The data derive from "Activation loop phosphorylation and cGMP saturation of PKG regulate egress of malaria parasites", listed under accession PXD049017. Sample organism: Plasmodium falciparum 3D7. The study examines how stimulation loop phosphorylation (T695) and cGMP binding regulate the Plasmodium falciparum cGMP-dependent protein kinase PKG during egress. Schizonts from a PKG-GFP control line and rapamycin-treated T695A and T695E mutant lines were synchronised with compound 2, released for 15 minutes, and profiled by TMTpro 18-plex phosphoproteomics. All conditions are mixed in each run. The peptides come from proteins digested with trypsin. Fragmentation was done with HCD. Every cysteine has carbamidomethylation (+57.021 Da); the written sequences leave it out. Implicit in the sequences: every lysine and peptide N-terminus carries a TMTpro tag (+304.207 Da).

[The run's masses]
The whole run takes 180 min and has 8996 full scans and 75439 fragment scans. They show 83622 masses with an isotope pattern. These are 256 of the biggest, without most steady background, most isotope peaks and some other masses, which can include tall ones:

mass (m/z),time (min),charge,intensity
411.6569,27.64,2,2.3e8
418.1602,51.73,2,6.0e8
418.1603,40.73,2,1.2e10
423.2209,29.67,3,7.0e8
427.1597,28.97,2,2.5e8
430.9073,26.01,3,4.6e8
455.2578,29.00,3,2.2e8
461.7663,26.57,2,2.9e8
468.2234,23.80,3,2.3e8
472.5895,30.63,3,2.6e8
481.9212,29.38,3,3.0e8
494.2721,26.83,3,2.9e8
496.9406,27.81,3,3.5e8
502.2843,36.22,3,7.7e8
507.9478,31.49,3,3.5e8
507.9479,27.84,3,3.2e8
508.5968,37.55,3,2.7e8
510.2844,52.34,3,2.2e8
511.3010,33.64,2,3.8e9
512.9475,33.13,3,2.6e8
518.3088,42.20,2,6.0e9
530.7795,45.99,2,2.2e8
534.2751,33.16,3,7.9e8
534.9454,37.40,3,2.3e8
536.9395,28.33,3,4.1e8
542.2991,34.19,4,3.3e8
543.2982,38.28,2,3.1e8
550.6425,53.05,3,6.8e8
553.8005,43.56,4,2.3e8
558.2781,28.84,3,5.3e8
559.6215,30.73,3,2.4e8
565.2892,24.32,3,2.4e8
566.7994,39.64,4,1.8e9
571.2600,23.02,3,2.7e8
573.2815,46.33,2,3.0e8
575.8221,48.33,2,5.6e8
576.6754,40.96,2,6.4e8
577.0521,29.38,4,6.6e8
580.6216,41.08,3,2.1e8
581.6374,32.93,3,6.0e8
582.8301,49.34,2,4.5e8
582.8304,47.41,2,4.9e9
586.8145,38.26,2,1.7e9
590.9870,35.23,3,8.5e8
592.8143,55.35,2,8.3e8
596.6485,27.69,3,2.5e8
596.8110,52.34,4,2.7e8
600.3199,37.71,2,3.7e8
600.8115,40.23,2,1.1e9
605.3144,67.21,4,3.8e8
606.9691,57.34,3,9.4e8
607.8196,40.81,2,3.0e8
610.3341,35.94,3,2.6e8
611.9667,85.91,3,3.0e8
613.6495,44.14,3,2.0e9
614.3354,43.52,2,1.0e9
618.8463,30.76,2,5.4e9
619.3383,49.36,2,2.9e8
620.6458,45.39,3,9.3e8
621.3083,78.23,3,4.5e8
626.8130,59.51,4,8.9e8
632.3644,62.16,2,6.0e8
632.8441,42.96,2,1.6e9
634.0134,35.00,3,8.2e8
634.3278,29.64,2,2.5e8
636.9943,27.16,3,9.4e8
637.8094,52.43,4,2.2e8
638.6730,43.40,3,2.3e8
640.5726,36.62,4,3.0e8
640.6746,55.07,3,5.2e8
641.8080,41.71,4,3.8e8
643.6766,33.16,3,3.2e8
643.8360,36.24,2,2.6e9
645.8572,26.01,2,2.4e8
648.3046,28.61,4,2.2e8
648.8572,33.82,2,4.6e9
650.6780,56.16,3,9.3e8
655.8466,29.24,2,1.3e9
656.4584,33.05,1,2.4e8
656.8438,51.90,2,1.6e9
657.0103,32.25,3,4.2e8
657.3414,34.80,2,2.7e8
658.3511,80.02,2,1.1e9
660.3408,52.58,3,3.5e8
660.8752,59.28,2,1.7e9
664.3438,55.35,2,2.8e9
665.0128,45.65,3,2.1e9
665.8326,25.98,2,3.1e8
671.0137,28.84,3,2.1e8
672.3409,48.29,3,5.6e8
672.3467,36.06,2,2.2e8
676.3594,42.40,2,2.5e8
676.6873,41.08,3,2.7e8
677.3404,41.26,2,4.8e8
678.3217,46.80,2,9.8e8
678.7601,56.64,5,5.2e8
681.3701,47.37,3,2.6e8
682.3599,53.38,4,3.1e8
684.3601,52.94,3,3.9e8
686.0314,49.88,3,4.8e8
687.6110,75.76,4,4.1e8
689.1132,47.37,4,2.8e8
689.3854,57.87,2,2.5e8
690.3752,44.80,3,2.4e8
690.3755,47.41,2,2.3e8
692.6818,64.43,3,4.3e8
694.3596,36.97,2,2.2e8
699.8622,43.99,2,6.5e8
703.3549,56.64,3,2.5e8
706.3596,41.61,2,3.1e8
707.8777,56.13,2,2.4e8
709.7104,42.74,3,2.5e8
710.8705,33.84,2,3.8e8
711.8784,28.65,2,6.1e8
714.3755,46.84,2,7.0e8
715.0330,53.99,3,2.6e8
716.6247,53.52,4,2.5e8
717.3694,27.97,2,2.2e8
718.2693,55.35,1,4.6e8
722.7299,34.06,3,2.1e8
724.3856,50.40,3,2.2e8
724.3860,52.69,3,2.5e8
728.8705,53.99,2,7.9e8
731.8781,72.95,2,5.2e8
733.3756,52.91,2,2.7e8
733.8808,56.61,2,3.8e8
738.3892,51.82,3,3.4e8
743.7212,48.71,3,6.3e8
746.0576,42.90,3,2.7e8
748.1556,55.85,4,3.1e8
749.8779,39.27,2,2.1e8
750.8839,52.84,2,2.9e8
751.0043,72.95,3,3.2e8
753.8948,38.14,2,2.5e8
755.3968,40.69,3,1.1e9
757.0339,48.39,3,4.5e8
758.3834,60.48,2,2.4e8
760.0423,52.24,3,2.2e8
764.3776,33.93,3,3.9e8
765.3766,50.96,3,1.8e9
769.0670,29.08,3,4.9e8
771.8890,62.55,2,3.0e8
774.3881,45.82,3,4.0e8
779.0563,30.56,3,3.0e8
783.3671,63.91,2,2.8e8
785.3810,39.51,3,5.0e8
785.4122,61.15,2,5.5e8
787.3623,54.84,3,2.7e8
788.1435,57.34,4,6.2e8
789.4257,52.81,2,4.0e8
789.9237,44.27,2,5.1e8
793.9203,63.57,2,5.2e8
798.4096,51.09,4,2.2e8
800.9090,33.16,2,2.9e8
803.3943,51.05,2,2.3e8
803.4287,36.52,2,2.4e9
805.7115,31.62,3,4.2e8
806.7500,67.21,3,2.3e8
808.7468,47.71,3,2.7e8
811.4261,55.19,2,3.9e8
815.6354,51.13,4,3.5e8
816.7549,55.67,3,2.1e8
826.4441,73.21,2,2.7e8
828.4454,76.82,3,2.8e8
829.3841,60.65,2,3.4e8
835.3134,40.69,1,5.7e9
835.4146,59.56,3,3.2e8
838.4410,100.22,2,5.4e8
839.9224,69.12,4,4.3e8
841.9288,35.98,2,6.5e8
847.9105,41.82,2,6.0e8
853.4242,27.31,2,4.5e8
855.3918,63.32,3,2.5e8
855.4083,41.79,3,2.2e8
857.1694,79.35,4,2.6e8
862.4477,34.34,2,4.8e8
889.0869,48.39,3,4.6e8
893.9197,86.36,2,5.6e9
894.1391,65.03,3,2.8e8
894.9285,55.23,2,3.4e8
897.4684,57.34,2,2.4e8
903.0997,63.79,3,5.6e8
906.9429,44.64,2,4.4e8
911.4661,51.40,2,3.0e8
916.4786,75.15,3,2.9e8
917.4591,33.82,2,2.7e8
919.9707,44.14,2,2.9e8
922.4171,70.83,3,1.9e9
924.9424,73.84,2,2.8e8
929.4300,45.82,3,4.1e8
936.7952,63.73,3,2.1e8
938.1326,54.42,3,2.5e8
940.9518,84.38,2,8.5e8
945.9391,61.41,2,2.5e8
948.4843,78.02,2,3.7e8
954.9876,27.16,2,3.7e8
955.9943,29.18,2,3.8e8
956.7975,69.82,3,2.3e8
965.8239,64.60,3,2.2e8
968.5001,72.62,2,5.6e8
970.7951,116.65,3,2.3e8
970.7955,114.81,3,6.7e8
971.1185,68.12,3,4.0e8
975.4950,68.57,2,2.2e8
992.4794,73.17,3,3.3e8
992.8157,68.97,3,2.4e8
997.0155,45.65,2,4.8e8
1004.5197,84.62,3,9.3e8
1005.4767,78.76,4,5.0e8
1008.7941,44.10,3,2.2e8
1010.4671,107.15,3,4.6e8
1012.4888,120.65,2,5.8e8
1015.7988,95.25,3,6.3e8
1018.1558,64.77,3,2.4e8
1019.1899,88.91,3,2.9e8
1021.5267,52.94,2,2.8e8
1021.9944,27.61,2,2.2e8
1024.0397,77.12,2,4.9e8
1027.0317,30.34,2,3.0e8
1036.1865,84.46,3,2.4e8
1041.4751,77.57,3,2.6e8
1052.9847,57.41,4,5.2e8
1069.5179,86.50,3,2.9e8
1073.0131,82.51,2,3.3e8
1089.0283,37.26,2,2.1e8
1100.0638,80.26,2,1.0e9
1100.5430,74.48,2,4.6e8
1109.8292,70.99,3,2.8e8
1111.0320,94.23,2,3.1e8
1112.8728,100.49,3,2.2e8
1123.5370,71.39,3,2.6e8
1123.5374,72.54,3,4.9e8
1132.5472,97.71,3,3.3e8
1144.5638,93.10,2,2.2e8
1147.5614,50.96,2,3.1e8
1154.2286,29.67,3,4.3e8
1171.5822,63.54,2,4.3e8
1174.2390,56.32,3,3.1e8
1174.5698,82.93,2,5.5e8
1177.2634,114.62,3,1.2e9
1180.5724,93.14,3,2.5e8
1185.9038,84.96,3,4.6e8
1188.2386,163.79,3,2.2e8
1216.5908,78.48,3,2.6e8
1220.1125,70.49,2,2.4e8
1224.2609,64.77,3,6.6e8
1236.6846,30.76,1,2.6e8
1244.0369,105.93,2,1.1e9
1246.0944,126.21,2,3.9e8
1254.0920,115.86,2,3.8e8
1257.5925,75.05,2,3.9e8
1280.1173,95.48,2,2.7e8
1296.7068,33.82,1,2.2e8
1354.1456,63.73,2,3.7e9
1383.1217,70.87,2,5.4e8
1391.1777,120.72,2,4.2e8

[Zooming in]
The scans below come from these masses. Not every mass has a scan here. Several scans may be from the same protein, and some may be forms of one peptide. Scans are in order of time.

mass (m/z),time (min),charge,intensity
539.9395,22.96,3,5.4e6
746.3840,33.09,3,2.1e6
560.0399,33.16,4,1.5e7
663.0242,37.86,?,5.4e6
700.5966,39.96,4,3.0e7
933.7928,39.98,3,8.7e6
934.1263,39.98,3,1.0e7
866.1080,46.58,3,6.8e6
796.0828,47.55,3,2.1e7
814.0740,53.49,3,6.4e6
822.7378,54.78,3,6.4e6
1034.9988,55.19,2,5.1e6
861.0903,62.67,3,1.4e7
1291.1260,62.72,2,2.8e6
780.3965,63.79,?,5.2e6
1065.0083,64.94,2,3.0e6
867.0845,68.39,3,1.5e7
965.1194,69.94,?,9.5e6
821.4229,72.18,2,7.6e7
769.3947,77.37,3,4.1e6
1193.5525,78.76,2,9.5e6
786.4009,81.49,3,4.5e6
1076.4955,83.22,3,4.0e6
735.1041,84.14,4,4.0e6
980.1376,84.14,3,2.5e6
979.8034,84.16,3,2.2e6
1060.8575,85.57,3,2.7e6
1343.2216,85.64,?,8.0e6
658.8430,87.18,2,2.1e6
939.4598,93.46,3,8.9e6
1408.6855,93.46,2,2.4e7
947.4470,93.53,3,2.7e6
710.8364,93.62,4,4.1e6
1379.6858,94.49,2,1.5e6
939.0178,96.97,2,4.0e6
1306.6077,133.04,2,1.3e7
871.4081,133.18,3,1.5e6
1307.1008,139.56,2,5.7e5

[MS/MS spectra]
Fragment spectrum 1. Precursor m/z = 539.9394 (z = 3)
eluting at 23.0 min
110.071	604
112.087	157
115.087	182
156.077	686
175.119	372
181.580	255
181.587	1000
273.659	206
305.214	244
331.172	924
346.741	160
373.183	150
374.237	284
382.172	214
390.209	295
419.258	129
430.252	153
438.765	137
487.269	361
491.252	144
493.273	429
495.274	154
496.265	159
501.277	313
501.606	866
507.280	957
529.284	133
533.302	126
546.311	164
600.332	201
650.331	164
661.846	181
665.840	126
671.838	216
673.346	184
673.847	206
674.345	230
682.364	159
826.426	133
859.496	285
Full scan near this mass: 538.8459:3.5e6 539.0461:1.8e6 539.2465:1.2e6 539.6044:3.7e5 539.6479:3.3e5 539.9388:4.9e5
Proposed sequence: RTLS[Phospho]DDRNTR
Est. probability: 0.50
Other possibilities: RT[Phospho]LSDDRNTR, 0.45
Labelled peaks for the leading candidate: 175.119 (y1), 390.209 (y3), 546.311 (y4), 273.659 (y4++), 331.172 (y5++), 373.183 (y3-NH3), 529.284 (y4-NH3), 859.496 (b5-H3PO4), 430.252 (b5-H3PO4++), 507.280 (p-H3PO4+++), 112.087 (Imm-R-NH3), 305.214 (tag ion)

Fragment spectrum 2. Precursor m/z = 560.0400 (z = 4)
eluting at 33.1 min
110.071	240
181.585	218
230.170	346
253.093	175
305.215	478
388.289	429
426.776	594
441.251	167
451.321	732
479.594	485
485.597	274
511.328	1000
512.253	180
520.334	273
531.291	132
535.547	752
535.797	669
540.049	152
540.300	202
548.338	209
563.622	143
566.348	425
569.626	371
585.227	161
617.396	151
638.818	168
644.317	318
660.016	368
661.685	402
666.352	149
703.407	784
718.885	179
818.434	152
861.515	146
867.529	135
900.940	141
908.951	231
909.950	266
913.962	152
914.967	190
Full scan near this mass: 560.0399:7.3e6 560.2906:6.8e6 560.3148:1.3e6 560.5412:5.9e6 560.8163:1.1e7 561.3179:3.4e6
Proposed sequence: KDERS[Phospho]DDHDK
Est. probability: 0.99
Labelled peaks: 451.321 (y1), 566.348 (y2), 703.407 (y3), 818.434 (y4), 426.776 (b2++), 512.253 (b7+++), 548.338 (y2-H2O), 644.317 (y8-H3PO4++), 718.885 (b7-H3PO4++), 535.547 (p-H3PO4++++), 110.071 (Imm-H), 305.215 (tag ion), 535.797 (p-H3PO4++++ isotope)

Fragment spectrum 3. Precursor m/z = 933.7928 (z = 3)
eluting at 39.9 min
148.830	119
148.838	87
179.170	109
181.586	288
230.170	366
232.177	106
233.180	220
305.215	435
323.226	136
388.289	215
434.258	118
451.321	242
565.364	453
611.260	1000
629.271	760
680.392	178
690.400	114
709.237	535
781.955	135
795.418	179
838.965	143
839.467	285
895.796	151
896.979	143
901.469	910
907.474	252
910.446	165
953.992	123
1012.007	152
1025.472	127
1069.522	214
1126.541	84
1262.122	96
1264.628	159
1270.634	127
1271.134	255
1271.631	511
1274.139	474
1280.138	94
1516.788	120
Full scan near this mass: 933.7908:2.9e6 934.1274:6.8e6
Proposed sequence: ENNKREIS[Phospho]DDDDDNK
Est. probability: 0.99
Labelled peaks: 451.321 (y1), 565.364 (y2), 680.392 (y3), 795.418 (y4), 910.446 (y5), 1025.472 (y6), 1069.522 (y12++), 1126.541 (y13++), 434.258 (b1), 690.400 (b6++), 838.965 (b9-H3PO4++), 953.992 (b11-H3PO4++), 305.215 (tag ion), 839.467 (b9-H3PO4++ isotope)

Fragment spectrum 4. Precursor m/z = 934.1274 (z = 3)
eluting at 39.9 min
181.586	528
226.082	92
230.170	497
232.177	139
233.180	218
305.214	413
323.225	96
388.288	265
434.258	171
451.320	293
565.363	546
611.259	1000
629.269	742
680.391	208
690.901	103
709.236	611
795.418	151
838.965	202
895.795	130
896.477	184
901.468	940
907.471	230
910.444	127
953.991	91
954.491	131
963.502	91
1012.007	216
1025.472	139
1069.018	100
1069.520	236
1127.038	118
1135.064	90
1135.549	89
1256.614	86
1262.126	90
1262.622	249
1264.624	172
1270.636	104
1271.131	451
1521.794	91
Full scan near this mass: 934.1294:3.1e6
Proposed sequence: ENNKREIS[Phospho]DDDDDNK isolated at M+1
Est. probability: 0.99
Labelled peaks: 451.320 (y1), 565.363 (y2), 680.391 (y3), 795.418 (y4), 910.444 (y5), 1025.472 (y6), 1069.520 (y12++), 434.258 (b1), 838.965 (b9-H3PO4++), 896.477 (b10-H3PO4++), 953.991 (b11-H3PO4++), 1069.018 (b13-H3PO4++), 305.214 (tag ion), 954.491 (b11-H3PO4++ isotope)

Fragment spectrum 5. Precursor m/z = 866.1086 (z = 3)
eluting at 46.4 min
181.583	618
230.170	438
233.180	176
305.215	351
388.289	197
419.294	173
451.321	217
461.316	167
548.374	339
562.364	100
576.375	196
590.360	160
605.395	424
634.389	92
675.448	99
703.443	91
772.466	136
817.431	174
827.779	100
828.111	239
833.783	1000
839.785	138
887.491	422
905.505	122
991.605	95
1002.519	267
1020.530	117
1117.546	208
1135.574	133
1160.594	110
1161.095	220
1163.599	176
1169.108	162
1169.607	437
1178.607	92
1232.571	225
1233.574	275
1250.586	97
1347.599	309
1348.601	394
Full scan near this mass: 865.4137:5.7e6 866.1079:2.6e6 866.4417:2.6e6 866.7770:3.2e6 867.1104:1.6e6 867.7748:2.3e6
Proposed sequence: REIS[Phospho]DDDDDNKGPK
Est. probability: 0.99
Labelled peaks: 451.321 (y1), 548.374 (y2), 605.395 (y3), 576.375 (y5++), 461.316 (b1), 590.360 (b2), 703.443 (b3), 772.466 (b4-H3PO4), 887.491 (b5-H3PO4), 1002.519 (b6-H3PO4), 1117.546 (b7-H3PO4), 1232.571 (b8-H3PO4), 1347.599 (b9-H3PO4), 562.364 (a2), 675.448 (a3), 305.215 (tag ion), 1233.574 (b8-H3PO4 isotope), 1348.601 (b9-H3PO4 isotope)

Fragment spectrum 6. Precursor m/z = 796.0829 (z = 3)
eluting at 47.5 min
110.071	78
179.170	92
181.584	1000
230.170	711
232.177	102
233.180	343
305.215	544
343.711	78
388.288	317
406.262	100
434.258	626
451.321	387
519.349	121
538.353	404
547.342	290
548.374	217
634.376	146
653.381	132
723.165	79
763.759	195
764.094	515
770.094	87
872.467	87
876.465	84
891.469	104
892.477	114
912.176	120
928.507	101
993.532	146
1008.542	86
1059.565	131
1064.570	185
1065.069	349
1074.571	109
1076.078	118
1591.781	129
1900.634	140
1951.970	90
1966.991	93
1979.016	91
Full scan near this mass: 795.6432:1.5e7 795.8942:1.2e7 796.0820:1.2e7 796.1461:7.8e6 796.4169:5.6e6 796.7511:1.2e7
Proposed sequence: EISQEES[Phospho]NKDSK
Est. probability: 0.99
Labelled peaks: 451.321 (y1), 538.353 (y2), 653.381 (y3), 434.258 (b1), 547.342 (b2), 634.376 (b3), 891.469 (b5), 406.262 (a1), 519.349 (a2), 305.215 (tag ion), 892.477 (b5 isotope)

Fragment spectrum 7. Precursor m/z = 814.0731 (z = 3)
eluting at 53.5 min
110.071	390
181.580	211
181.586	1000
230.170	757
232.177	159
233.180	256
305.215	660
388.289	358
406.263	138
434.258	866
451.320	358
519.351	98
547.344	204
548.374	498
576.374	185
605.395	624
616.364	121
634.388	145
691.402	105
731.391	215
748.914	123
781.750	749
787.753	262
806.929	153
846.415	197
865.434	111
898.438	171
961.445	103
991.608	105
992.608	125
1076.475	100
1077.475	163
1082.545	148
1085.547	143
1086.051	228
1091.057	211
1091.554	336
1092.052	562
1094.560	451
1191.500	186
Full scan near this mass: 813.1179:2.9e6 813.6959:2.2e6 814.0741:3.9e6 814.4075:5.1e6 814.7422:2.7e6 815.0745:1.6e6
Against scan 5, this peptide measures about 156.11 Da lighter. Recurring here: that scan's y1, y2, y3 and y5++. Moved by the same mass: that scan's b2 to 434.258 (b1 here), b3 to 547.344 (b2 here).
Proposed sequence: EIS[Phospho]DDDDDNKGPK
Est. probability: 0.99
Labelled peaks: 451.320 (y1), 548.374 (y2), 605.395 (y3), 519.351 (y4++), 576.374 (y5++), 691.402 (y7++), 748.914 (y8++), 434.258 (b1), 547.344 (b2), 616.364 (b3-H3PO4), 731.391 (b4-H3PO4), 846.415 (b5-H3PO4), 961.445 (b6-H3PO4), 1076.475 (b7-H3PO4), 1191.500 (b8-H3PO4), 406.263 (a1), 305.215 (tag ion)

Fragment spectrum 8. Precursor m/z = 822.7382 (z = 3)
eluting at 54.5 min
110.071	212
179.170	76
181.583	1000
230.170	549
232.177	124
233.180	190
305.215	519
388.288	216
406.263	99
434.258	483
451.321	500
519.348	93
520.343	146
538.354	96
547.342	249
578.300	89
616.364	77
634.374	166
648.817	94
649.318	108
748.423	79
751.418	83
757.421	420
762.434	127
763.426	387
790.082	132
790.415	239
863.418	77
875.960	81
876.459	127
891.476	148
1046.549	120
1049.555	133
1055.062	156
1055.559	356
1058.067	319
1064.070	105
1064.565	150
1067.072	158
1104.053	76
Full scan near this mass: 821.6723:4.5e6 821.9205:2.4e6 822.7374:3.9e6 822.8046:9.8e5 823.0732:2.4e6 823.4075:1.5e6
Compared with scan 6, this peptide measures about 79.97 Da heavier. The peaks in common include scan 6's b1, b2, b3, b5 and y1.
Proposed sequence: EISQEES[Phospho]NKDS[Phospho]K
Est. probability: 0.99
Labelled peaks: 451.321 (y1), 434.258 (b1), 547.342 (b2), 634.374 (b3), 762.434 (b4), 891.476 (b5), 520.343 (y2-H3PO4), 616.364 (b3-H2O), 875.960 (b10-H3PO4++), 406.263 (a1), 519.348 (a2), 790.082 (p-H3PO4+++), 305.215 (tag ion), 790.415 (p-H3PO4+++ isotope), 876.459 (b10-H3PO4++ isotope)

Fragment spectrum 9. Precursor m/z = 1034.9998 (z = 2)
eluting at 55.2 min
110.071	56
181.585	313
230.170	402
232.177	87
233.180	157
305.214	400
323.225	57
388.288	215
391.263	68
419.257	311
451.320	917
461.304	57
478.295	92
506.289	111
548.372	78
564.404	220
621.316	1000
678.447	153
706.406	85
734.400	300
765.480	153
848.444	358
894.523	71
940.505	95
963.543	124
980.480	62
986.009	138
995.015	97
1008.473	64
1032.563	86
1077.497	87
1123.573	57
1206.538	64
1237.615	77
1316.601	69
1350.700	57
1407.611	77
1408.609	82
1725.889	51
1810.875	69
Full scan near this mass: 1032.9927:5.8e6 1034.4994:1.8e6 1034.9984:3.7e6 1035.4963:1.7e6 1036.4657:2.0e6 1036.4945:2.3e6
Proposed sequence: NSDINCS[Phospho]ESNIK
Est. probability: 0.99
Labelled peaks: 451.320 (y1), 564.404 (y2), 678.447 (y3), 765.480 (y4), 894.523 (y5), 419.257 (b1), 506.289 (b2), 621.316 (b3), 734.400 (b4), 848.444 (b5), 1008.473 (b6), 963.543 (y6-H3PO4), 1123.573 (y7-H3PO4), 1237.615 (y8-H3PO4), 1350.700 (y9-H3PO4), 1077.497 (b7-H3PO4), 1206.538 (b8-H3PO4), 1407.611 (b10-H3PO4), 391.263 (a1), 478.295 (a2), 706.406 (a4), 980.480 (a6), 986.009 (p-H3PO4++), 305.214 (tag ion), 1408.609 (b10-H3PO4 isotope)

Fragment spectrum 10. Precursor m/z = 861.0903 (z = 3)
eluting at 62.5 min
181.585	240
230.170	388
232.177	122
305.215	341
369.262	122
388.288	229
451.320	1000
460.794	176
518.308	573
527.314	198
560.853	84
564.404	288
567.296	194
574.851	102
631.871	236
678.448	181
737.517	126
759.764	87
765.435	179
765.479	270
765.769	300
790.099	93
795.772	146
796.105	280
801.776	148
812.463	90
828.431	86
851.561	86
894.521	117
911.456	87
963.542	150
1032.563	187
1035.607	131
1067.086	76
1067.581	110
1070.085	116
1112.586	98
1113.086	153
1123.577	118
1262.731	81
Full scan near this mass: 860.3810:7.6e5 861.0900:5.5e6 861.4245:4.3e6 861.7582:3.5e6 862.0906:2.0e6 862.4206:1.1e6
Compared with scan 9, this peptide measures about 512.26 Da heavier. Recurring here: that scan's y1, y2, y3, y4 and y5.
Proposed sequence: KNS[Phospho]DINCS[Phospho]ESNIK
Est. probability: 0.99
Labelled peaks: 451.320 (y1), 564.404 (y2), 678.448 (y3), 765.479 (y4), 894.521 (y5), 737.517 (b1), 369.262 (b1++), 851.561 (b2), 567.296 (b4++), 963.542 (y6-H3PO4), 1123.577 (y7-H3PO4), 460.794 (b3-H3PO4++), 1035.607 (b4-H3PO4), 518.308 (b4-H3PO4++), 574.851 (b5-H3PO4++), 1262.731 (b6-H3PO4), 631.871 (b6-H3PO4++), 828.431 (p-H3PO4+++), 305.215 (tag ion)

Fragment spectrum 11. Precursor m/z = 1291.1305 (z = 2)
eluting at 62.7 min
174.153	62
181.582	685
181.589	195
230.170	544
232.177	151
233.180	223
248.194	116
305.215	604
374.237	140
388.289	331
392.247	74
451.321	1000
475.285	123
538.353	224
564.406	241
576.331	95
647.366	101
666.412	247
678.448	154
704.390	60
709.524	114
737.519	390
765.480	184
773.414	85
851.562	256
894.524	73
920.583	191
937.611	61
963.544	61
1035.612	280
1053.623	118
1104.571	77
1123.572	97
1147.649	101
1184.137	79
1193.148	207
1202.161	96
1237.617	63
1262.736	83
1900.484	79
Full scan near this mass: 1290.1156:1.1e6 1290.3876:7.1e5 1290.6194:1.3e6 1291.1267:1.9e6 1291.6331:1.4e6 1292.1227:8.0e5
Same neutral mass as scan 10, in a different charge state and at about the same time. Shared peaks include that scan's b1, b2, y1, y2, y3, y4 and y5.
Proposed sequence: KNS[Phospho]DINCS[Phospho]ESNIK
Est. probability: 0.99
Labelled peaks: 451.321 (y1), 564.406 (y2), 678.448 (y3), 765.480 (y4), 894.524 (y5), 737.519 (b1), 851.562 (b2), 963.544 (y6-H3PO4), 1123.572 (y7-H3PO4), 1237.617 (y8-H3PO4), 920.583 (b3-H3PO4), 1035.612 (b4-H3PO4), 1262.736 (b6-H3PO4), 709.524 (a1), 305.215 (tag ion)

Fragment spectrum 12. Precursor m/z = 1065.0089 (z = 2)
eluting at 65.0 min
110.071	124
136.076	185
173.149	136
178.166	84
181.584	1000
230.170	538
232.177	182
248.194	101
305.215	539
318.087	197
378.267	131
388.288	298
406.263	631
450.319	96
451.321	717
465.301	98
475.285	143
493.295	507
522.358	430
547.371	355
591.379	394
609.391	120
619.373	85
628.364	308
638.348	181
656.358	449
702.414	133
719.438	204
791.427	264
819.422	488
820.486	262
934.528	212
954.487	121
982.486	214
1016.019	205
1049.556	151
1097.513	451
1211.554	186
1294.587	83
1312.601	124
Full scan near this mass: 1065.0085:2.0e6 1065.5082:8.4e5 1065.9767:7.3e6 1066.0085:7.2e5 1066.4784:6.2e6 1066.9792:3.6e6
Proposed sequence: TSYYYDNTQS[Phospho]AK
Est. probability: 0.98
Labelled peaks: 451.321 (y1), 522.358 (y2), 406.263 (b1), 493.295 (b2), 656.358 (b3), 819.422 (b4), 982.486 (b5), 1097.513 (b6), 1211.554 (b7), 1312.601 (b8), 591.379 (y3-H3PO4), 719.438 (y4-H3PO4), 820.486 (y5-H3PO4), 934.528 (y6-H3PO4), 1049.556 (y7-H3PO4), 475.285 (b2-H2O), 638.348 (b3-H2O), 1294.587 (b8-H2O), 378.267 (a1), 465.301 (a2), 628.364 (a3), 791.427 (a4), 954.487 (a5), 1016.019 (p-H3PO4++), 136.076 (Imm-Y), 305.215 (tag ion)

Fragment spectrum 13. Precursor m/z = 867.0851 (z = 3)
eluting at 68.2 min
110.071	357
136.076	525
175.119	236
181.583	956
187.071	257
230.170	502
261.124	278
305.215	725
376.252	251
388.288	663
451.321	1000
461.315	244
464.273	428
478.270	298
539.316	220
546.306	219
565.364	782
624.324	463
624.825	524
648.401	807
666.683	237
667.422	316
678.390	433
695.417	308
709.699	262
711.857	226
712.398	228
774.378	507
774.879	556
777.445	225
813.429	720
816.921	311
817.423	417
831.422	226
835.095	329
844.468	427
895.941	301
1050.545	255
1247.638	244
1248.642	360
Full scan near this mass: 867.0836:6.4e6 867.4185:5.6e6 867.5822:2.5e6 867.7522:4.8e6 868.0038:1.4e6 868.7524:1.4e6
Proposed sequence: RAYPYYESSGS[Phospho]LEM[Oxidation]NK
Est. probability: 0.65
Other possibilities: RAYPYYESS[Phospho]GSLEM[Oxidation]NK, 0.20; RAYPYYES[Phospho]SGSLEM[Oxidation]NK, 0.15
Labelled peaks for the leading candidate: 451.321 (y1), 565.364 (y2), 712.398 (y3), 461.315 (b1), 695.417 (b3), 478.270 (b5++), 1247.638 (b7), 624.324 (b7++), 648.401 (y3-CH4SO), 777.445 (y4-CH4SO), 678.390 (b3-NH3), 774.378 (b11-H3PO4++), 667.422 (a3), 136.076 (Imm-Y), 305.215 (tag ion), 624.825 (b7++ isotope), 774.879 (b11-H3PO4++ isotope), 1248.642 (b7 isotope)

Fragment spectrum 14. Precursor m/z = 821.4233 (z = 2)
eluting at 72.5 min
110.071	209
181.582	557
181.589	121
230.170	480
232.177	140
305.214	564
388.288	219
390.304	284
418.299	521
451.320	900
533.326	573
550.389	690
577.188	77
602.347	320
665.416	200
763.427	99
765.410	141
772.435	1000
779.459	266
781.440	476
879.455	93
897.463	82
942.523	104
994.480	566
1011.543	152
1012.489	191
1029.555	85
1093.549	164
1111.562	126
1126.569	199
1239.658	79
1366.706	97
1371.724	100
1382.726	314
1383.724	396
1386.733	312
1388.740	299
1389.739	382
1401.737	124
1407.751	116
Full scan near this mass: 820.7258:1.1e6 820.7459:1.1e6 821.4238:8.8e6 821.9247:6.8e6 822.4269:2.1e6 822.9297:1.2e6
Proposed sequence: IDS[Phospho]YNDVK
Est. probability: 0.99
Labelled peaks: 451.320 (y1), 550.389 (y2), 665.416 (y3), 779.459 (y4), 942.523 (y5), 418.299 (b1), 533.326 (b2), 1011.543 (y6-H3PO4), 1126.569 (y7-H3PO4), 602.347 (b3-H3PO4), 765.410 (b4-H3PO4), 879.455 (b5-H3PO4), 994.480 (b6-H3PO4), 1093.549 (b7-H3PO4), 390.304 (a1), 772.435 (p-H3PO4++), 305.214 (tag ion)

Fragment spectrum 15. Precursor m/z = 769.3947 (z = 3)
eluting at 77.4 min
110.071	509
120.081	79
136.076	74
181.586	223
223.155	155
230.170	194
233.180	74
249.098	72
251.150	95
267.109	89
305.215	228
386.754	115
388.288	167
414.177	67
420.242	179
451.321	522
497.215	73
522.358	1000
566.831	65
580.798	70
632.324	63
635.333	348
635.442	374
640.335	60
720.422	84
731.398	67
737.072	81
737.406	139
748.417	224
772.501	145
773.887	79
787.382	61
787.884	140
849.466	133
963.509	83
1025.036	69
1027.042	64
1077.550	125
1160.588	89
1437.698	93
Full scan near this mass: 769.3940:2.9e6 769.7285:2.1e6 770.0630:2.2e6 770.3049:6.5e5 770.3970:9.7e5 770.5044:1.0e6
Proposed sequence: DTNLTNNT[Phospho]FEHIAK
Est. probability: 0.99
Labelled peaks: 451.321 (y1), 522.358 (y2), 635.442 (y3), 772.501 (y4), 386.754 (y4++), 420.242 (b1), 635.333 (b3), 748.417 (b4), 849.466 (b5), 963.509 (b6), 1077.550 (b7), 1160.588 (b8-H3PO4), 787.382 (b11-H3PO4++), 720.422 (a4), 223.155 (internal HI-CO), 249.098 (internal EH-H2O), 251.150 (internal HI), 267.109 (internal EH), 414.177 (internal FEH), 110.071 (Imm-H), 120.081 (Imm-F), 305.215 (tag ion)

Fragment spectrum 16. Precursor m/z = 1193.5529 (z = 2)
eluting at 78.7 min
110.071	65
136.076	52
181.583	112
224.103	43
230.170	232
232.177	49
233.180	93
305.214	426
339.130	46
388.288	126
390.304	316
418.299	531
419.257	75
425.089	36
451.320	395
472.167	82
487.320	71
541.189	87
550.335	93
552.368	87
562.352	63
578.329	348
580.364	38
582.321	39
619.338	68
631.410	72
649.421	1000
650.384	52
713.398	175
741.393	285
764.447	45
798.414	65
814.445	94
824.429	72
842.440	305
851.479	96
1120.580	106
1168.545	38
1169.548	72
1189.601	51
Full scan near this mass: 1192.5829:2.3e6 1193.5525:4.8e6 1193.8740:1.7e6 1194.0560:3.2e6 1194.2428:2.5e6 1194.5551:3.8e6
Proposed sequence: ICYTPCS[Phospho]PGDSDPTK
Est. probability: 0.99
Labelled peaks: 451.320 (y1), 552.368 (y2), 649.421 (y3), 764.447 (y4), 851.479 (y5), 1120.580 (y8), 418.299 (b1), 578.329 (b2), 741.393 (b3), 842.440 (b4), 631.410 (y3-H2O), 1189.601 (y9-H3PO4), 824.429 (b4-H2O), 1168.545 (b7-H3PO4), 390.304 (a1), 550.335 (a2), 713.398 (a3), 814.445 (a4), 425.089 (internal PCS[Phospho]), 472.167 (internal PGDSD), 136.076 (Imm-Y), 305.214 (tag ion)

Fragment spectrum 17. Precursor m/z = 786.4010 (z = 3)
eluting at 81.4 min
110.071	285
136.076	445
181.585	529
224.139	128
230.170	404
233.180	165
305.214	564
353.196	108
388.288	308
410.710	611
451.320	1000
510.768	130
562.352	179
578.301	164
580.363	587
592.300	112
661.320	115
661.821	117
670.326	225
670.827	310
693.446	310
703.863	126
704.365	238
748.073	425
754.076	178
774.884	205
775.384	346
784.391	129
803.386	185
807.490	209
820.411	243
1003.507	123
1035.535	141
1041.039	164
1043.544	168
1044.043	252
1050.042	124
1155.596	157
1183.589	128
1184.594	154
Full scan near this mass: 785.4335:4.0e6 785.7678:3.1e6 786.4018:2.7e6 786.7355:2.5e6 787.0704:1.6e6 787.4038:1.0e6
Proposed sequence: ERDDISYSS[Phospho]LNLEK
Est. probability: 0.60
Other possibilities: ERDDISYS[Phospho]SLNLEK, 0.40
Labelled peaks for the leading candidate: 451.320 (y1), 580.363 (y2), 693.446 (y3), 807.490 (y4), 353.196 (b3++), 820.411 (b4), 410.710 (b4++), 510.768 (b6++), 1183.589 (b7), 592.300 (b7++), 562.352 (y2-H2O), 803.386 (b4-NH3), 1003.507 (b6-NH3), 670.326 (b9-H3PO4++), 1155.596 (a7), 136.076 (Imm-Y), 305.214 (tag ion), 670.827 (b9-H3PO4++ isotope), 1184.594 (b7 isotope)

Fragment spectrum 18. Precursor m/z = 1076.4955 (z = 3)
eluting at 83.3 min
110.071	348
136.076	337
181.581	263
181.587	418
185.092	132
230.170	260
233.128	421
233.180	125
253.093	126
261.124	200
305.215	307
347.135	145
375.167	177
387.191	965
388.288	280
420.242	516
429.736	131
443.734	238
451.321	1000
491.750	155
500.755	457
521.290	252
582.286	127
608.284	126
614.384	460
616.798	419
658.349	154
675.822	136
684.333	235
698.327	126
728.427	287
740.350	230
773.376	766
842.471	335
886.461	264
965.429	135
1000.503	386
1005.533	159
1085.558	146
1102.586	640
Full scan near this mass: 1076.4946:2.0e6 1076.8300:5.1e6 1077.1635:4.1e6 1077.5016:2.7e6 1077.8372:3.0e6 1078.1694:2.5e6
Proposed sequence: DTHDINYS[Phospho]YTTTDDVPYNNYK
Est. probability: 0.98
Labelled peaks: 451.321 (y1), 614.384 (y2), 728.427 (y3), 842.471 (y4), 1005.533 (y5), 1102.586 (y6), 420.242 (b1), 521.290 (b2), 658.349 (b3), 773.376 (b4), 387.191 (b4++), 886.461 (b5), 443.734 (b5++), 1000.503 (b6), 500.755 (b6++), 582.286 (b7++), 1085.558 (y6-NH3), 491.750 (b6-H2O++), 616.798 (b8-H3PO4++), 698.327 (b9-H3PO4++), 233.128 (internal PY-CO), 253.093 (internal HD), 261.124 (internal PY), 375.167 (internal PYN), 110.071 (Imm-H), 136.076 (Imm-Y), 305.215 (tag ion)

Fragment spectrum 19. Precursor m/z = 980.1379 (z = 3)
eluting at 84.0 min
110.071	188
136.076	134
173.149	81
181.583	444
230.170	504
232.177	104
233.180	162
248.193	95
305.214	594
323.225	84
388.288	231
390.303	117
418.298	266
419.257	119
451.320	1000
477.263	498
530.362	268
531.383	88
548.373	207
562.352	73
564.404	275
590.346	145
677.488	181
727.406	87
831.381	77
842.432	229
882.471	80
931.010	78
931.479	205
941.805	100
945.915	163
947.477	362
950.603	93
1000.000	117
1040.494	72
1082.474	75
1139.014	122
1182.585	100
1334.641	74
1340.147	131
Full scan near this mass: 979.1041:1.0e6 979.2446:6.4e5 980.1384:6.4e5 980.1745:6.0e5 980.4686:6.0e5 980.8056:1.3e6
Proposed sequence: GDIHDES[Phospho]FSRDDN[Deamidated]DCILLK
Est. probability: 0.45
Other possibilities: GDIHDES[Phospho]FSRDDNDCILLK isolated at M+1, 0.30; GDIHDESFS[Phospho]RDDNDCILLK isolated at M+1, 0.15
Labelled peaks for the leading candidate: 451.320 (y1), 564.404 (y2), 677.488 (y3), 950.603 (y5), 477.263 (b2), 590.346 (b3), 727.406 (b4), 842.432 (b5), 1000.000 (y14-H3PO4++), 1182.585 (y17-H3PO4++), 1040.494 (b7-H3PO4), 945.915 (b14-H3PO4++), 1082.474 (b16-H3PO4++), 1139.014 (b17-H3PO4++), 562.352 (a3), 947.477 (p-H3PO4+++), 110.071 (Imm-H), 305.214 (tag ion)

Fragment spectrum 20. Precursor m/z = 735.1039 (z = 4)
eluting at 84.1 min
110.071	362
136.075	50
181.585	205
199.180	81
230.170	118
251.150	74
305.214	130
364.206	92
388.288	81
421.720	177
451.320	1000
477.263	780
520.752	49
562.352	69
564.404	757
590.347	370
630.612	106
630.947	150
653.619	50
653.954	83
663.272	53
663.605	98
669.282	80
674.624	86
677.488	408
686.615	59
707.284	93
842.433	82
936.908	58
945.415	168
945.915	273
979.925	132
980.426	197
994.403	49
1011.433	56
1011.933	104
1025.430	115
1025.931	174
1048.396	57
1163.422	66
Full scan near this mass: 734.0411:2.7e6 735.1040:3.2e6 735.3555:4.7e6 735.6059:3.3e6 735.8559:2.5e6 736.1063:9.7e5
Proposed sequence: GDIHDES[Phospho]FSRDDNDCILLK
Est. probability: 0.90
Other possibilities: GDIHDESFS[Phospho]RDDNDCILLK, 0.05
Labelled peaks for the leading candidate: 451.320 (y1), 564.404 (y2), 677.488 (y3), 477.263 (b2), 590.347 (b3), 364.206 (b4++), 842.433 (b5), 421.720 (b5++), 994.403 (b14++), 663.272 (b14+++), 520.752 (b7-H3PO4++), 945.415 (b14-H3PO4++), 1025.430 (b15-H3PO4++), 562.352 (a3), 251.150 (internal IH), 110.071 (Imm-H), 305.214 (tag ion), 663.605 (b14+++ isotope), 945.915 (b14-H3PO4++ isotope), 1025.931 (b15-H3PO4++ isotope)

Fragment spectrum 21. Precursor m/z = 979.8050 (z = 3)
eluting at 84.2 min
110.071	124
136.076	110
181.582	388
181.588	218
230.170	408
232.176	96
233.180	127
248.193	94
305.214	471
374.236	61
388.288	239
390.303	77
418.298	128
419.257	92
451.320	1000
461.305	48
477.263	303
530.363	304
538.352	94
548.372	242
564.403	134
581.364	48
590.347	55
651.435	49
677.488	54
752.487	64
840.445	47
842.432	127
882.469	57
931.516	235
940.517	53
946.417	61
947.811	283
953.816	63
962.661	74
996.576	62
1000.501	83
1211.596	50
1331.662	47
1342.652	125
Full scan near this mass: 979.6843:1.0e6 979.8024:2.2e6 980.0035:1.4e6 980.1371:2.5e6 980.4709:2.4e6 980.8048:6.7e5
Same neutral mass as scan 20, in a different charge state and at about the same time. Recurring here: scan 20's b2, b3, b5, y1, y2 and y3.
Proposed sequence: GDIHDES[Phospho]FSRDDNDCILLK
Est. probability: 0.50
Other possibilities: GDIHDESFS[Phospho]RDDNDCILLK, 0.40
Labelled peaks for the leading candidate: 451.320 (y1), 564.403 (y2), 677.488 (y3), 477.263 (b2), 590.347 (b3), 842.432 (b5), 110.071 (Imm-H), 305.214 (tag ion)

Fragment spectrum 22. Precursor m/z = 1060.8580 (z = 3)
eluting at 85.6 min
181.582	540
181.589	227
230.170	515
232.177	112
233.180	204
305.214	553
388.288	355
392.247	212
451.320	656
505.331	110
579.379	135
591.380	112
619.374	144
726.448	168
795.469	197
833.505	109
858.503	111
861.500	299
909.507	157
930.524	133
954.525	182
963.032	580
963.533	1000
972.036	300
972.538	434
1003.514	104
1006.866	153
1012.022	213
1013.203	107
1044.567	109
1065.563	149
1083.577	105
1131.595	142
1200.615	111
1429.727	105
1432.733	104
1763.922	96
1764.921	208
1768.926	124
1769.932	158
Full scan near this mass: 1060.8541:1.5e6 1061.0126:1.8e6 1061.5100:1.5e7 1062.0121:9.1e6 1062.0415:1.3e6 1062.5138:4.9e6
Proposed sequence: SLNM[Oxidation]S[Phospho]CPVIIENNISREENEK
Est. probability: 0.90
Labelled peaks: 451.320 (y1), 1044.567 (y15++), 392.247 (b1), 505.331 (b2), 619.374 (b3), 591.380 (a3), 305.214 (tag ion)

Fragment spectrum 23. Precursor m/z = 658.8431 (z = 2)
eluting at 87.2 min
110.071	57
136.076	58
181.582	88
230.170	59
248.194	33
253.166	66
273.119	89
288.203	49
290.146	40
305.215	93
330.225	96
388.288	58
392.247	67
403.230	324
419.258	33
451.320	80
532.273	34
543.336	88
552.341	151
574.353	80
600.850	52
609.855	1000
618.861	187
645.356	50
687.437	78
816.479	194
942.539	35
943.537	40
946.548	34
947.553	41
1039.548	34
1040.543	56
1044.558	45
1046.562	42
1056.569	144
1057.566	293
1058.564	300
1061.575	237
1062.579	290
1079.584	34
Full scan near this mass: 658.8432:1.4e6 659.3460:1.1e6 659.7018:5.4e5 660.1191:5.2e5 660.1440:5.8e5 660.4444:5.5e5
Proposed sequence: SLS[Phospho]LDELR
Est. probability: 0.95
Labelled peaks: 288.203 (y2), 532.273 (y4), 645.356 (y5), 392.247 (b1), 574.353 (b3-H3PO4), 687.437 (b4-H3PO4), 609.855 (p-H3PO4++), 305.215 (tag ion)

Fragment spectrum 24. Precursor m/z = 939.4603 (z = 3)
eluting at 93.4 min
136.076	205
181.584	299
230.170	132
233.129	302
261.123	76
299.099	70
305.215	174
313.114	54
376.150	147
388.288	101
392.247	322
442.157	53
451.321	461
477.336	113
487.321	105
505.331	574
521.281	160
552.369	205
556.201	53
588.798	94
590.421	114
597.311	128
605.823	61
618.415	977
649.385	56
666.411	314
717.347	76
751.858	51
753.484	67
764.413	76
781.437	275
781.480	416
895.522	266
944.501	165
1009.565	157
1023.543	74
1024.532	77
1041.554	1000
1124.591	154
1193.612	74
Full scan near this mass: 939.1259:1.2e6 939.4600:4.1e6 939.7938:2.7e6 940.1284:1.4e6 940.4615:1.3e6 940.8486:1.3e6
Proposed sequence: SIIYNNDS[Phospho]QENIPYDNTK
Est. probability: 0.99
Labelled peaks: 451.321 (y1), 552.369 (y2), 666.411 (y3), 781.437 (y4), 944.501 (y5), 1041.554 (y6), 521.281 (y6++), 392.247 (b1), 505.331 (b2), 618.415 (b3), 781.480 (b4), 895.522 (b5), 1009.565 (b6), 1124.591 (b7), 649.385 (y3-NH3), 764.413 (y4-NH3), 1023.543 (y6-H2O), 1024.532 (y6-NH3), 487.321 (b2-H2O), 1193.612 (b8-H3PO4), 477.336 (a2), 590.421 (a3), 753.484 (a4), 233.129 (internal PY-CO), 261.123 (internal PY), 376.150 (internal PYD), 136.076 (Imm-Y), 305.215 (tag ion)

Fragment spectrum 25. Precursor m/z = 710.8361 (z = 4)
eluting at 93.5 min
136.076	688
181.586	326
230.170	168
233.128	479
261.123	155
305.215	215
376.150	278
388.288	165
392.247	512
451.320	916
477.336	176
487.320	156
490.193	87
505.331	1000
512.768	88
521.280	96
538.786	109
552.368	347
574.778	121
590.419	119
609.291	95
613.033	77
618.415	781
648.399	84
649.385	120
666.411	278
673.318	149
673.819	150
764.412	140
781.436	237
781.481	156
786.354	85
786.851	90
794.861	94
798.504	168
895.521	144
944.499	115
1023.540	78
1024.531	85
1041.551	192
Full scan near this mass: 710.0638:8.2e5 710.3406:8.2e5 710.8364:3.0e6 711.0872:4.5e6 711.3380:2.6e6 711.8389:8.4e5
Proposed sequence: SIIY[Phospho]NNAS[Phospho]QDNIPYDNTK isolated at M+2
Est. probability: 0.85
Other possibilities: SIIYNNAS[Phospho]QDNIPY[Phospho]DNTK isolated at M+2, 0.05
Labelled peaks for the leading candidate: 451.320 (y1), 552.368 (y2), 666.411 (y3), 781.436 (y4), 944.499 (y5), 1041.551 (y6), 521.280 (y6++), 392.247 (b1), 505.331 (b2), 618.415 (b3), 648.399 (y3-H2O), 649.385 (y3-NH3), 764.412 (y4-NH3), 1023.540 (y6-H2O), 1024.531 (y6-NH3), 512.768 (y6-NH3++), 487.320 (b2-H2O), 477.336 (a2), 590.419 (a3), 233.128 (internal PY-CO), 261.123 (internal PY), 376.150 (internal PYD), 490.193 (internal PYDN), 136.076 (Imm-Y), 305.215 (tag ion)

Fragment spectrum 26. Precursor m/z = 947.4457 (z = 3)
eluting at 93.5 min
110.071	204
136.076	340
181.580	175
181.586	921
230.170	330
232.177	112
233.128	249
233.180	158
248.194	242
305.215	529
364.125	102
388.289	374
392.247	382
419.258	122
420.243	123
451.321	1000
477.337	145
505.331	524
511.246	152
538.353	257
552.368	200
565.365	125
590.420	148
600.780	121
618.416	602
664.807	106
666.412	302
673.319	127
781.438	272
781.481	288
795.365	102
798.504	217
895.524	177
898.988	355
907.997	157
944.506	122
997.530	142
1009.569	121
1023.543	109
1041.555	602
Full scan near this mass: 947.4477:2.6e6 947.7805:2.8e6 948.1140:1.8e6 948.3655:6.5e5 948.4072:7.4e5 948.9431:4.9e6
Proposed sequence: SIIY[Phospho]NNAS[Phospho]QDNIPYDNTK isolated at M+2
Est. probability: 0.70
Other possibilities: SIIYNNAS[Phospho]QDNIPY[Phospho]DNTK isolated at M+2, 0.20; SIIYNNAS[Phospho]QDN[Deamidated]IPY[Phospho]DNTK isolated at M+1, 0.05
Labelled peaks for the leading candidate: 451.321 (y1), 552.368 (y2), 666.412 (y3), 781.438 (y4), 944.506 (y5), 1041.555 (y6), 392.247 (b1), 505.331 (b2), 618.416 (b3), 1023.543 (y6-H2O), 477.337 (a2), 590.420 (a3), 136.076 (Imm-Y), 305.215 (tag ion)

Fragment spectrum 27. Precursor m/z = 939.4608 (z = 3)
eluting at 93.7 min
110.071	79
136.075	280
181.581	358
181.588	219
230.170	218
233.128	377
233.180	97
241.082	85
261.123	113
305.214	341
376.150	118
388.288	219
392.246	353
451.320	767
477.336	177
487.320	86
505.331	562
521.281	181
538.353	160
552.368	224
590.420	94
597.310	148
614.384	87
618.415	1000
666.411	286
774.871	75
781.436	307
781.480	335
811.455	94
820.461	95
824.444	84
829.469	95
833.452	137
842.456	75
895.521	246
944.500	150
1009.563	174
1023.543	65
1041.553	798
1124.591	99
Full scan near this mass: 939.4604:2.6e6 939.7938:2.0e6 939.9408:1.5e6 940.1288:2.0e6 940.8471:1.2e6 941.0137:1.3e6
Same precursor as scan 24 and at about the same time. The peaks in common include scan 24's b7, y1, y2, y3, y4, y5, y6 and y6++.
Proposed sequence: SIIYNNDS[Phospho]QENIPYDNTK
Est. probability: 0.99
Labelled peaks: 451.320 (y1), 552.368 (y2), 666.411 (y3), 781.436 (y4), 944.500 (y5), 1041.553 (y6), 521.281 (y6++), 392.246 (b1), 505.331 (b2), 618.415 (b3), 781.480 (b4), 895.521 (b5), 1009.563 (b6), 1124.591 (b7), 1023.543 (y6-H2O), 487.320 (b2-H2O), 477.336 (a2), 590.420 (a3), 233.128 (internal PY-CO), 261.123 (internal PY), 376.150 (internal PYD), 136.075 (Imm-Y), 305.214 (tag ion)

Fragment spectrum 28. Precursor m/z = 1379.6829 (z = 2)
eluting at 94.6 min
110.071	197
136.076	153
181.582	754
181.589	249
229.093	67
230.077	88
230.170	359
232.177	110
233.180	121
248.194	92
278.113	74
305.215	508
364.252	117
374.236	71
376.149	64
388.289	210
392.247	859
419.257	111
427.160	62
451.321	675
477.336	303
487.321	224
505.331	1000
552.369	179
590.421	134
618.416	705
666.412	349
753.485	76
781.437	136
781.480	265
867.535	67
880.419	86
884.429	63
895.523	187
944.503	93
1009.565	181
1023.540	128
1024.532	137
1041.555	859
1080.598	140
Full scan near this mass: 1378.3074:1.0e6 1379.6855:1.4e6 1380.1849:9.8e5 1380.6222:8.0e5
Proposed sequence: SIIYNNAS[Phospho]QDNIPYDNTK
Est. probability: 0.99
Labelled peaks: 451.321 (y1), 552.369 (y2), 666.412 (y3), 781.437 (y4), 944.503 (y5), 1041.555 (y6), 392.247 (b1), 505.331 (b2), 618.416 (b3), 781.480 (b4), 895.523 (b5), 1009.565 (b6), 1080.598 (b7), 1023.540 (y6-H2O), 1024.532 (y6-NH3), 487.321 (b2-H2O), 364.252 (a1), 477.336 (a2), 590.421 (a3), 753.485 (a4), 229.093 (internal NN), 230.077 (internal DN), 278.113 (internal YN), 376.149 (internal PYD), 136.076 (Imm-Y), 305.215 (tag ion)

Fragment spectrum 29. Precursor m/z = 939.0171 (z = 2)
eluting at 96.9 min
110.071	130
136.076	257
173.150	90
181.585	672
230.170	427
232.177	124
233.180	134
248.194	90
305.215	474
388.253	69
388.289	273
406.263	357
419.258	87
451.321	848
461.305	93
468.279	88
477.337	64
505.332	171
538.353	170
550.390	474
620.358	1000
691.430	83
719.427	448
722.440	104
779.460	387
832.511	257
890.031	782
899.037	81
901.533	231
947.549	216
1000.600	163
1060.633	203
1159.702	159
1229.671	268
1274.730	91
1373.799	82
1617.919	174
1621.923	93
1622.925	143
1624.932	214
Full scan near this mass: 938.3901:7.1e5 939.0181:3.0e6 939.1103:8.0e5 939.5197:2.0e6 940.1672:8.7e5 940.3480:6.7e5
Proposed sequence: TVDVIS[Phospho]VGGDVK
Est. probability: 0.99
Labelled peaks: 451.321 (y1), 550.390 (y2), 722.440 (y4), 779.460 (y5), 406.263 (b1), 505.332 (b2), 620.358 (b3), 719.427 (b4), 832.511 (b5), 947.549 (y7-H3PO4), 1060.633 (y8-H3PO4), 1159.702 (y9-H3PO4), 1274.730 (y10-H3PO4), 1373.799 (y11-H3PO4), 901.533 (b6-H3PO4), 1000.600 (b7-H3PO4), 1229.671 (b10-H3PO4), 477.337 (a2), 691.430 (a4), 890.031 (p-H3PO4++), 305.215 (tag ion)

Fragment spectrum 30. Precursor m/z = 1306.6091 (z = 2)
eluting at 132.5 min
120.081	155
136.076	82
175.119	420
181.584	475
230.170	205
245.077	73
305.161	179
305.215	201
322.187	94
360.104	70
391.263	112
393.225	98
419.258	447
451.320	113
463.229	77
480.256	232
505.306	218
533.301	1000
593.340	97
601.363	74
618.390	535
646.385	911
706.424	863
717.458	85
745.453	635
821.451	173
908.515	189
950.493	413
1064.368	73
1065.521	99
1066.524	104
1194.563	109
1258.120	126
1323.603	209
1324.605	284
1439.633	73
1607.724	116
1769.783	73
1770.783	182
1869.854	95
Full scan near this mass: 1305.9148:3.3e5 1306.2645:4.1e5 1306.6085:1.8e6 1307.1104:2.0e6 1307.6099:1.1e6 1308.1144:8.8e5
Proposed sequence: NNIVYVS[Phospho]DEEDEDLISAFR
Est. probability: 0.99
Labelled peaks: 175.119 (y1), 322.187 (y2), 393.225 (y3), 480.256 (y4), 593.340 (y5), 706.424 (y6), 821.451 (y7), 950.493 (y8), 1065.521 (y9), 1194.563 (y10), 1323.603 (y11), 419.258 (b1), 533.301 (b2), 646.385 (b3), 745.453 (b4), 908.515 (b5), 305.161 (y2-NH3), 463.229 (y4-NH3), 1769.783 (y15-H3PO4), 391.263 (a1), 505.306 (a2), 618.390 (a3), 717.458 (a4), 245.077 (internal DE), 360.104 (internal DED), 120.081 (Imm-F), 136.076 (Imm-Y), 305.215 (tag ion), 1066.524 (y9 isotope), 1324.605 (y11 isotope)

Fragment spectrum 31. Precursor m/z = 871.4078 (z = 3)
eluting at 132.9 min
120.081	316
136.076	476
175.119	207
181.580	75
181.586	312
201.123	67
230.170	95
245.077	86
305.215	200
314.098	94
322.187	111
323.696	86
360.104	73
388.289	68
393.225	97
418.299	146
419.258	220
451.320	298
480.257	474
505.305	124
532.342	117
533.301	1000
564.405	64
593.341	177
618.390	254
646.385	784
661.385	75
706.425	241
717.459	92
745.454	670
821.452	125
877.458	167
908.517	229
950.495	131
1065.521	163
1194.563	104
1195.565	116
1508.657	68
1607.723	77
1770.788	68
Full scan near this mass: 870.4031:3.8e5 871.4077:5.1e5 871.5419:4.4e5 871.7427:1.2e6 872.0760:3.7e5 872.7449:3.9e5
The same neutral mass as scan 30, in a different charge state and at about the same time. The peaks in common include that scan's y3, y4, y5, y6, y7, y8, y9 and y10.
Proposed sequence: NNIVYVS[Phospho]DEEDEDLISAFR
Est. probability: 0.98
Labelled peaks: 175.119 (y1), 322.187 (y2), 393.225 (y3), 480.257 (y4), 593.341 (y5), 706.425 (y6), 821.452 (y7), 950.495 (y8), 1065.521 (y9), 1194.563 (y10), 419.258 (b1), 533.301 (b2), 646.385 (b3), 745.454 (b4), 908.517 (b5), 505.305 (a2), 618.390 (a3), 717.459 (a4), 201.123 (internal IS), 245.077 (internal DE), 360.104 (internal DED), 120.081 (Imm-F), 136.076 (Imm-Y), 305.215 (tag ion), 1195.565 (y10 isotope)

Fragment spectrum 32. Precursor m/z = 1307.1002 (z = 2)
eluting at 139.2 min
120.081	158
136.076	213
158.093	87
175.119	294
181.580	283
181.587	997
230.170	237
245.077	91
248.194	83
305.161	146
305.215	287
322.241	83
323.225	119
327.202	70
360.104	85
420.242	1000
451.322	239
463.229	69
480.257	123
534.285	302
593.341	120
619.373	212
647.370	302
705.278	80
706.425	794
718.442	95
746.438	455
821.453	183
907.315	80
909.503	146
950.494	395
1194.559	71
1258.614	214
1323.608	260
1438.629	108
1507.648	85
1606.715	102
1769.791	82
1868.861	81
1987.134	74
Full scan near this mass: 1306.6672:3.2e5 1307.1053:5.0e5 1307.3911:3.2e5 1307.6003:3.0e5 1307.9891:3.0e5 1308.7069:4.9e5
Compared with scan 30, the neutral mass is about 0.98 Da heavier. Recurring here: that scan's y1, y4, y5, y6, y7, y8, y10 and y11. Shifted by that mass: scan 30's b1 to 420.242, b2 to 534.285, b3 to 647.370, b4 to 746.438.
Proposed sequence: N[Deamidated]NIVY[Phospho]VSDEEDEDLISAFR
Est. probability: 0.90
Labelled peaks: 175.119 (y1), 480.257 (y4), 593.341 (y5), 706.425 (y6), 821.453 (y7), 950.494 (y8), 1194.559 (y10), 1323.608 (y11), 1438.629 (y12), 420.242 (b1), 534.285 (b2), 647.370 (b3), 746.438 (b4), 158.093 (y1-NH3), 305.161 (y2-NH3), 463.229 (y4-NH3), 1507.648 (y13-H2O), 1606.715 (y14-H2O), 619.373 (a3), 718.442 (a4), 245.077 (internal DE), 327.202 (internal NIV), 360.104 (internal DED), 120.081 (Imm-F), 136.076 (Imm-Y), 305.215 (tag ion)

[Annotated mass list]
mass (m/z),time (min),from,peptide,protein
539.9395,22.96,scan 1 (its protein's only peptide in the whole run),RTLS[Phospho]DDRNTR (site uncertain),"Polypyrimidine tract-binding protein, putative (C6KSR3) (rests on one peptide)"
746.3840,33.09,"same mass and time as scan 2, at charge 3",KDERS[Phospho]DDHDK,"DNA repair protein rhp16, putative (Q8I4S6)"
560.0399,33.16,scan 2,KDERS[Phospho]DDHDK,"DNA repair protein rhp16, putative (Q8I4S6)"
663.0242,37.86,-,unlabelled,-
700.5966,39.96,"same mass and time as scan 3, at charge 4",ENNKREIS[Phospho]DDDDDNK,Uncharacterized protein (Q8ILQ4)
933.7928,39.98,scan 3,ENNKREIS[Phospho]DDDDDNK,Uncharacterized protein (Q8ILQ4)
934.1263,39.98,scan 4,ENNKREIS[Phospho]DDDDDNK isolated at M+1,Uncharacterized protein (Q8ILQ4)
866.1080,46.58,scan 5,REIS[Phospho]DDDDDNKGPK,Uncharacterized protein (Q8ILQ4)
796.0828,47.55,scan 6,EISQEES[Phospho]NKDSK,Uncharacterized protein (Q8ILQ4)
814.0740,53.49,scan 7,EIS[Phospho]DDDDDNKGPK,Uncharacterized protein (Q8ILQ4)
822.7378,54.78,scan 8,EISQEES[Phospho]NKDS[Phospho]K,Uncharacterized protein (Q8ILQ4)
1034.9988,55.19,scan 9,NSDINCS[Phospho]ESNIK,Uncharacterized protein (Q8ILQ4)
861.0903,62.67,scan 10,KNS[Phospho]DINCS[Phospho]ESNIK,Uncharacterized protein (Q8ILQ4)
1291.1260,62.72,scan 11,KNS[Phospho]DINCS[Phospho]ESNIK,Uncharacterized protein (Q8ILQ4)
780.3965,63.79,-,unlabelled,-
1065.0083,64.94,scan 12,TSYYYDNTQS[Phospho]AK,"Phosphoinositide-binding protein, putative (Q8IC26)"
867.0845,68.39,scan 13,RAYPYYESSGS[Phospho]LEM[Oxidation]NK (site uncertain),"Phosphoinositide-binding protein, putative (Q8IC26)"
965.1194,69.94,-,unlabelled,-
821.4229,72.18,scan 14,IDS[Phospho]YNDVK,"Phosphoinositide-binding protein, putative (Q8IC26)"
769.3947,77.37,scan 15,DTNLTNNT[Phospho]FEHIAK,"Protein kinase, putative (O96134)"
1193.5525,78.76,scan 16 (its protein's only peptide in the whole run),ICYTPCS[Phospho]PGDSDPTK,Vacuolar protein sorting-associated protein 4 (Q8IKQ5) (rests on one peptide)
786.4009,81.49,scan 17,ERDDISYSS[Phospho]LNLEK (site uncertain),"Protein kinase, putative (O96134)"
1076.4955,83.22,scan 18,DTHDINYS[Phospho]YTTTDDVPYNNYK,"Phosphoinositide-binding protein, putative (Q8IC26)"
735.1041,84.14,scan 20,GDIHDES[Phospho]FSRDDNDCILLK (site uncertain),"Protein kinase, putative (O96134)"
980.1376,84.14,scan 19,GDIHDES[Phospho]FSRDDN[Deamidated]DCILLK (modification uncertain),"Protein kinase, putative (O96134)"
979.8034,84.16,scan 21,GDIHDES[Phospho]FSRDDNDCILLK (site uncertain),"Protein kinase, putative (O96134)"
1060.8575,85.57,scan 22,SLNM[Oxidation]S[Phospho]CPVIIENNISREENEK,"Protein kinase, putative (O96134)"
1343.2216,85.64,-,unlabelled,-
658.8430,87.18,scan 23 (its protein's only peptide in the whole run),SLS[Phospho]LDELR,var (rests on one peptide)
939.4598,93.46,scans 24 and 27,SIIYNNDS[Phospho]QENIPYDNTK,"Phosphoinositide-binding protein, putative (Q8IC26)"
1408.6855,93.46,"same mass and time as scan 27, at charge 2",SIIYNNDS[Phospho]QENIPYDNTK,"Phosphoinositide-binding protein, putative (Q8IC26)"
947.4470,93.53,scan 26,SIIY[Phospho]NNAS[Phospho]QDNIPYDNTK isolated at M+2 (modification uncertain),"Phosphoinositide-binding protein, putative (Q8IC26)"
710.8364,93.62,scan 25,SIIY[Phospho]NNAS[Phospho]QDNIPYDNTK isolated at M+2 (site uncertain),"Phosphoinositide-binding protein, putative (Q8IC26)"
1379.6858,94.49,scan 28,SIIYNNAS[Phospho]QDNIPYDNTK,"Phosphoinositide-binding protein, putative (Q8IC26)"
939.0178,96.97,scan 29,TVDVIS[Phospho]VGGDVK,"DNA repair protein rhp16, putative (Q8I4S6)"
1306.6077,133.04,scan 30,NNIVYVS[Phospho]DEEDEDLISAFR,"Phosphoinositide-binding protein, putative (Q8IC26)"
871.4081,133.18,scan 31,NNIVYVS[Phospho]DEEDEDLISAFR,"Phosphoinositide-binding protein, putative (Q8IC26)"
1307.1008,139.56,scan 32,N[Deamidated]NIVY[Phospho]VSDEEDEDLISAFR,"Phosphoinositide-binding protein, putative (Q8IC26)"

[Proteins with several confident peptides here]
- Scans 2 and 29: 2 peptides of DNA repair protein rhp16, putative (PF3D7_1250800, Q8I4S6). These scans cover residues 279-288 and 849-860 of its 1647 residues.
- Scans 3, 4, 5, 6, 7, 8, 9, 10 and 11: 6 peptides of Uncharacterized protein (PF3D7_1419600, Q8ILQ4). These scans cover residues 6-17, 398-415 and 423-435 of its 459 residues.
- Scans 12, 13, 14, 18, 24, 25, 26, 27, 28, 30, 31 and 32: 7 peptides of Phosphoinositide-binding protein, putative (PF3D7_0704400, Q8IC26). These scans cover residues 676-683, 739-754, 797-814, 818-835, 894-905, 950-970 and 992-1010 of its 1010 residues.
- Scans 15, 17, 19, 20, 21 and 22: 4 peptides of Protein kinase, putative (PF3D7_0203100, O96134). These scans cover residues 924-944, 1553-1571, 1839-1852 and 2452-2465 of its 2485 residues.